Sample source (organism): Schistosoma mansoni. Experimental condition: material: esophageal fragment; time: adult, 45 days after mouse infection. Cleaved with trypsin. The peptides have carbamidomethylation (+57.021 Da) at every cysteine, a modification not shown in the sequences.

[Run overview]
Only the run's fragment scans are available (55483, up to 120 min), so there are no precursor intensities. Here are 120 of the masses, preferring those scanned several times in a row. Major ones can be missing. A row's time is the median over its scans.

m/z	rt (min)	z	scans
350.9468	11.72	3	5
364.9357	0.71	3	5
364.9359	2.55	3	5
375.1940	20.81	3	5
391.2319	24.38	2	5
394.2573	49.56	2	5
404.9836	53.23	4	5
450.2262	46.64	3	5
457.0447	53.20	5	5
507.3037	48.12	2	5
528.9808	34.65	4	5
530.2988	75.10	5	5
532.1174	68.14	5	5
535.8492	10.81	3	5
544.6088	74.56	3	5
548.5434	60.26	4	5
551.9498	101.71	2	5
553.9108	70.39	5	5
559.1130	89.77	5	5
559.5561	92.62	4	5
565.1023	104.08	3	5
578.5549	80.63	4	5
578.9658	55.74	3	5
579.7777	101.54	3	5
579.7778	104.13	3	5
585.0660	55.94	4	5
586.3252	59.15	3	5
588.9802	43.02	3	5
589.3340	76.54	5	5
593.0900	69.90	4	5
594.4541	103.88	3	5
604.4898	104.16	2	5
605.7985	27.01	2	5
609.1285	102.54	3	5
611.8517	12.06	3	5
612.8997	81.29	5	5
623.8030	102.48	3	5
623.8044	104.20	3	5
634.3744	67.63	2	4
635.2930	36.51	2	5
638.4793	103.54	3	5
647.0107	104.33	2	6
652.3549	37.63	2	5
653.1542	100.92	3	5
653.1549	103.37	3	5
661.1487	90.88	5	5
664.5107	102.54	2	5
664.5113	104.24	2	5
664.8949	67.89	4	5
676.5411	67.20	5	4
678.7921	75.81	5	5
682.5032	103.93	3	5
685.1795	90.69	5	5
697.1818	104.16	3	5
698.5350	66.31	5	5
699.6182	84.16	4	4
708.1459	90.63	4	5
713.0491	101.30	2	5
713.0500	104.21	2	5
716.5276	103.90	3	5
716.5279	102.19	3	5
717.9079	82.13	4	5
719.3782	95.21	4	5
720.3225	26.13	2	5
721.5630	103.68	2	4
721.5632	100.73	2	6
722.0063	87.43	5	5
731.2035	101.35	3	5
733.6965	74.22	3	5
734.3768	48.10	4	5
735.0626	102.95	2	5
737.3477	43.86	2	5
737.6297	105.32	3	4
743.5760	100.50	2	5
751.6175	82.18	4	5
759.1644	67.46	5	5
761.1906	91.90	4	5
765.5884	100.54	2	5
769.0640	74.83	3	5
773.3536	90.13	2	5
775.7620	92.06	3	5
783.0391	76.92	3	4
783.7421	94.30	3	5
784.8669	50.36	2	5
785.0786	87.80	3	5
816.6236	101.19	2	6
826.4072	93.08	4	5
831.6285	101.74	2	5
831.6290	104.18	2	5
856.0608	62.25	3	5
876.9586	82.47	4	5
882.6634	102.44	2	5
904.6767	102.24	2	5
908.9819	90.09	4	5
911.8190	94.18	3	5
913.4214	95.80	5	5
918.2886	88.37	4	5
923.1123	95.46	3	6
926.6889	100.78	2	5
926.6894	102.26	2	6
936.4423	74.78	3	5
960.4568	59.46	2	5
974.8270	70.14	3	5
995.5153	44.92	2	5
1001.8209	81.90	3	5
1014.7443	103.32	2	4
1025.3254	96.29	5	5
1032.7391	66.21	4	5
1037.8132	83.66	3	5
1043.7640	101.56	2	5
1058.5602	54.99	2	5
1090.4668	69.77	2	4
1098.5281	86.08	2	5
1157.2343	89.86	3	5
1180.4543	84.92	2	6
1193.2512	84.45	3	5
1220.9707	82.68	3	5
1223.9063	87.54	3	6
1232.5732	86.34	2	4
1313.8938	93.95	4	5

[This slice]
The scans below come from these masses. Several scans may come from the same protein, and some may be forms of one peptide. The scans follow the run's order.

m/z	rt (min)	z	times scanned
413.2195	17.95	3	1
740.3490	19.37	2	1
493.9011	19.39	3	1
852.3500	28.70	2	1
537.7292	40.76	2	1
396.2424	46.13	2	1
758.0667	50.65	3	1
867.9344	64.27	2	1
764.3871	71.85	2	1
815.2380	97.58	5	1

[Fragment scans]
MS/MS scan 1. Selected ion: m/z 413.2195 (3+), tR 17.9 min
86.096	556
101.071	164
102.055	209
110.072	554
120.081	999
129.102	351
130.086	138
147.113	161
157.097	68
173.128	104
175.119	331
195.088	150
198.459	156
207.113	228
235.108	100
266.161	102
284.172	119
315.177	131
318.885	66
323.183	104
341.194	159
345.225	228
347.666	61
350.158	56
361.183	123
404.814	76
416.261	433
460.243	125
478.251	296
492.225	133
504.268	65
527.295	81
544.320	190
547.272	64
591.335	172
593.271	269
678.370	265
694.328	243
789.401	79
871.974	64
Peak assignments:
y1: 175.119
y3: 345.225
y4: 416.261
y5: 544.320
b4: 478.251
b6: 694.328
b6^2+: 347.666
y5-NH3: 527.295
b4-H2O: 460.243
b5-H2O: 547.272
internal-RSP-H2O: 323.183
internal-RSP: 341.194
immonium L/I: 86.096
immonium Q: 101.071
immonium E: 102.055
immonium H: 110.072
Top candidate: HRSPSEQAGLR (99%)
From: PDZ domain-containing protein (A0A3Q0KKX8)

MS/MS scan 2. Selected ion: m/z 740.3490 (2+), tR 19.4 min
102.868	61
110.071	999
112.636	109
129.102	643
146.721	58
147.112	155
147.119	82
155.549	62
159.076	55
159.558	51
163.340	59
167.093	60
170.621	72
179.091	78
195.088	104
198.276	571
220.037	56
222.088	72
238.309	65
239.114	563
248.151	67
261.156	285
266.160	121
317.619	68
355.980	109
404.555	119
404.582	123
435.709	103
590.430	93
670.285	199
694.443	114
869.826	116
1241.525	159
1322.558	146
Peak assignments:
y1: 147.112
y2: 261.156
y5: 670.285
y7^2+: 435.709
b2: 266.160
y1-H2O: 129.102
b2-H2O: 248.151
immonium H: 110.071
Top candidate: HKNTETVYMDNK (90%)
From: PDZ domain-containing protein (A0A3Q0KKX8)

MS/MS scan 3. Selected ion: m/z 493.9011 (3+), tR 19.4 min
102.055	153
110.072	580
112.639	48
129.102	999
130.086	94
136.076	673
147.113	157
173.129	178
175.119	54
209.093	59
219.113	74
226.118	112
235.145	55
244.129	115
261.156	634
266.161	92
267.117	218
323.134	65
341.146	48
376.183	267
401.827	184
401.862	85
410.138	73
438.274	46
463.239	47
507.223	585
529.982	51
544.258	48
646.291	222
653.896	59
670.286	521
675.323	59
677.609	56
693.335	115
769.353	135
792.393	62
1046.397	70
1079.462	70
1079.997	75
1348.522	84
Same neutral mass as scan 2, at another charge and at about the same time. The peaks in common include that scan's b2, y1, y2 and y5.
Peak assignments:
y1: 147.113
y2: 261.156
y3: 376.183
y4: 507.223
y5: 670.286
y6: 769.353
b2: 266.161
y1-H2O: 129.102
y1-NH3: 130.086
y2-NH3: 244.129
b4-H2O: 463.239
b6-H2O: 693.335
b7-H2O: 792.393
internal-YMD: 410.138
immonium E: 102.055
immonium H: 110.072
immonium Y: 136.076
Top candidate: HKNTETVYMDNK (99%)
From: PDZ domain-containing protein (A0A3Q0KKX8)

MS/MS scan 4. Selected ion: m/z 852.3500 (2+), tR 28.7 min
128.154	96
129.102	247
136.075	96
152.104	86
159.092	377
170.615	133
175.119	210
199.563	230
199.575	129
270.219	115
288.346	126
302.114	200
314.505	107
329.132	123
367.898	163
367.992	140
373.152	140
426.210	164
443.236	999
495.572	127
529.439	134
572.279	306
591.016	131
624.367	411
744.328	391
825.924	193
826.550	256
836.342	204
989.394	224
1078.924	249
Peak assignments:
y1: 175.119
y4: 443.236
y5: 572.279
y7: 744.328
b2: 302.114
b3: 373.152
y4-NH3: 426.210
immonium W: 159.092
Top candidate: WDAQNTEDGDEPGNR (90%)
From: PDZ domain-containing protein (A0A3Q0KKX8)

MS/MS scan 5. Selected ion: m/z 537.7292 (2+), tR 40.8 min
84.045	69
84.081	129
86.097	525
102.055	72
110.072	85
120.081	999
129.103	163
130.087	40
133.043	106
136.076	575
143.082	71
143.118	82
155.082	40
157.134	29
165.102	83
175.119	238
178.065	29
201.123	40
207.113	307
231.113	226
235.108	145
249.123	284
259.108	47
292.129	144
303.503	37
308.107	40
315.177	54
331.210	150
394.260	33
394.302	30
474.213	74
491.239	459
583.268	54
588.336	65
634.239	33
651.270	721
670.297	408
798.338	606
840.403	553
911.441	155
Peak assignments:
y1: 175.119
y3: 331.210
y4: 491.239
y5: 651.270
y6: 798.338
y4-NH3: 474.213
y5-NH3: 634.239
b2-H2O: 259.108
a1: 102.055
a2: 249.123
internal-FC: 308.107
immonium E-H2O: 84.045
immonium F: 120.081
immonium C(cam): 133.043
Top candidate: EFFCCGVR (99%)
From: Tetraspanin (A0A3Q0KUF4)
Probably co-isolated: YAGISTCFR (2+), giving b2 235.108, b3 292.129, y4 583.268, y5 670.297, y7 840.403, y8 911.441

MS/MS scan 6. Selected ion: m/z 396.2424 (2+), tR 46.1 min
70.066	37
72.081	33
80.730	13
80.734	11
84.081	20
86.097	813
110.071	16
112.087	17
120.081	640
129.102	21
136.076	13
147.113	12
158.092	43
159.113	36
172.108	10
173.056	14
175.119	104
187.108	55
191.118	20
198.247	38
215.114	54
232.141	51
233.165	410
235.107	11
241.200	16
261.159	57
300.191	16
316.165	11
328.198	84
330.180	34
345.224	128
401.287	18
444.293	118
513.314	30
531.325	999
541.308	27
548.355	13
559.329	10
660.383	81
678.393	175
Peak assignments:
y1: 175.119
y2: 232.141
y3: 345.224
y4: 444.293
y5: 531.325
y6: 678.393
b2: 261.159
y1-NH3: 158.092
y2-NH3: 215.114
y3-NH3: 328.198
y5-H2O: 513.314
y6-H2O: 660.383
b3-H2O: 330.180
a2: 233.165
internal-SV-CO: 159.113
internal-SV: 187.108
internal-FS: 235.107
internal-SVI: 300.191
immonium V: 72.081
immonium L/I: 86.097
immonium R-NH3: 112.087
immonium F: 120.081
Top candidate: LFSVIGR (99%)
From: 60S ribosomal protein L18a (c7587_g1_i1, A0A146MGA2)

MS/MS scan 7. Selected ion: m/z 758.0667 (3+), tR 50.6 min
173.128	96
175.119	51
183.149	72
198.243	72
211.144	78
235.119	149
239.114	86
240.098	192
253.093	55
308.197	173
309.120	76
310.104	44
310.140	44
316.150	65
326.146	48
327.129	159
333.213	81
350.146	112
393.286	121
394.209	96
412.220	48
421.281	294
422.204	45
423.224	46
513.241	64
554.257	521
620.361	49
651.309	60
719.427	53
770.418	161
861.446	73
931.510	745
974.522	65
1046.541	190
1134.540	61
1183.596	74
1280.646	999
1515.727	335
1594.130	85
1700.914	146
Peak assignments:
y3: 333.213
y6: 620.361
y7: 719.427
y9: 931.510
y10: 1046.541
y11: 1183.596
y12: 1280.646
y16: 1700.914
b2-H2O: 239.114
b2-NH3: 240.098
b3-H2O: 326.146
b3-NH3: 327.129
b5-H2O: 554.257
b6-H2O: 651.309
b8-H2O: 861.446
b9-H2O: 974.522
internal-PI-CO: 183.149
internal-PI: 211.144
internal-PH: 235.119
internal-HD: 253.093
internal-PPI: 308.197
internal-DPP: 310.140
internal-SID: 316.150
internal-PHD: 350.146
internal-PPII: 421.281
internal-IDPP: 423.224
Top candidate: QQSIDPPIIPHDPDVTSVSVK (90%)
From: PDZ domain-containing protein (A0A3Q0KKX8)

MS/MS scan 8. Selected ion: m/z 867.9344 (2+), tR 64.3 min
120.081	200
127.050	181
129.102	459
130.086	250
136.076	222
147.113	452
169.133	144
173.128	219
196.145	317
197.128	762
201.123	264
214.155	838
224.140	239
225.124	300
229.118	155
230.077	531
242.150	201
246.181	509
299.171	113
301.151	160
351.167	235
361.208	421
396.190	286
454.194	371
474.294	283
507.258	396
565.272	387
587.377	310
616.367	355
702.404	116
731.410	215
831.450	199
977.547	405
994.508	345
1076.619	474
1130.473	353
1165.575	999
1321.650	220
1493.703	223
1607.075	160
Peak assignments: no ion series assigned
Top candidate: unidentified

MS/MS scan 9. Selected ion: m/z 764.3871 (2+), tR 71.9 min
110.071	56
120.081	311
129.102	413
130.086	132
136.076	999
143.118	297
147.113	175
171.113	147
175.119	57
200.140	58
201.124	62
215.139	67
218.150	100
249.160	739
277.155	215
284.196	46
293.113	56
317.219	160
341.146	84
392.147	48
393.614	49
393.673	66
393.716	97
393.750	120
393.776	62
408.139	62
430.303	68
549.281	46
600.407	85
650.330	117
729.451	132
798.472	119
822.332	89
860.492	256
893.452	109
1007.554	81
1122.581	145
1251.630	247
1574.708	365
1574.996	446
Peak assignments:
y1: 147.113
y2: 218.150
y3: 317.219
y4: 430.303
y6: 600.407
y7: 729.451
y8: 860.492
y9: 1007.554
y10: 1122.581
y11: 1251.630
b2: 277.155
y1-H2O: 129.102
y1-NH3: 130.086
y2-H2O: 200.140
y2-NH3: 201.124
a2: 249.160
internal-GL-CO: 143.118
internal-GL: 171.113
internal-GLI: 284.196
internal-YE: 293.113
internal-EDF: 392.147
internal-YED: 408.139
immonium F: 120.081
immonium Y: 136.076
Top candidate: LYEDFMEGLIVAK (90%)
From: PDZ domain-containing protein (A0A3Q0KKX8)

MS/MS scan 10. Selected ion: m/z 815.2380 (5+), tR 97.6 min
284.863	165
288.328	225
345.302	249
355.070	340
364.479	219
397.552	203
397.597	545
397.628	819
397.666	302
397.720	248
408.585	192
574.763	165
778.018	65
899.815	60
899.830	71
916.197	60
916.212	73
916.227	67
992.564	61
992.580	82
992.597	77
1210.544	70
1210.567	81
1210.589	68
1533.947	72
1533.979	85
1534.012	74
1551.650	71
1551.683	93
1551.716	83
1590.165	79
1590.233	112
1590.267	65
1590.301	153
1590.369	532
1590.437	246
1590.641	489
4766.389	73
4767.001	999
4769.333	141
Peak assignments: no ion series assigned
Top candidate: none found

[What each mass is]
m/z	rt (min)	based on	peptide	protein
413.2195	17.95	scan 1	HRSPSEQAGLR	PDZ domain-containing protein (A0A3Q0KKX8)
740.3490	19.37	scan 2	HKNTETVYMDNK	PDZ domain-containing protein (A0A3Q0KKX8)
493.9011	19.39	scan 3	HKNTETVYMDNK	PDZ domain-containing protein (A0A3Q0KKX8)
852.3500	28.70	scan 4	WDAQNTEDGDEPGNR	PDZ domain-containing protein (A0A3Q0KKX8)
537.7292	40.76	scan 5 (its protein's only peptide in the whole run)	EFFCCGVR	Tetraspanin (A0A3Q0KUF4) (rests on one peptide)
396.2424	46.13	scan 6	LFSVIGR	60S ribosomal protein L18a (A0A146MGA2)
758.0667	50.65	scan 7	QQSIDPPIIPHDPDVTSVSVK	PDZ domain-containing protein (A0A3Q0KKX8)
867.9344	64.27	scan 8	unlabelled	-
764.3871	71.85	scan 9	LYEDFMEGLIVAK	PDZ domain-containing protein (A0A3Q0KKX8)
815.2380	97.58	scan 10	unlabelled	-

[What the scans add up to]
- Scans 1, 2, 3, 4, 7 and 9: 5 peptides of PDZ domain-containing protein (A0A3Q0KKX8). These scans cover residues 20-32, 35-45, 87-98, 192-212 and 403-417 of its 570 residues.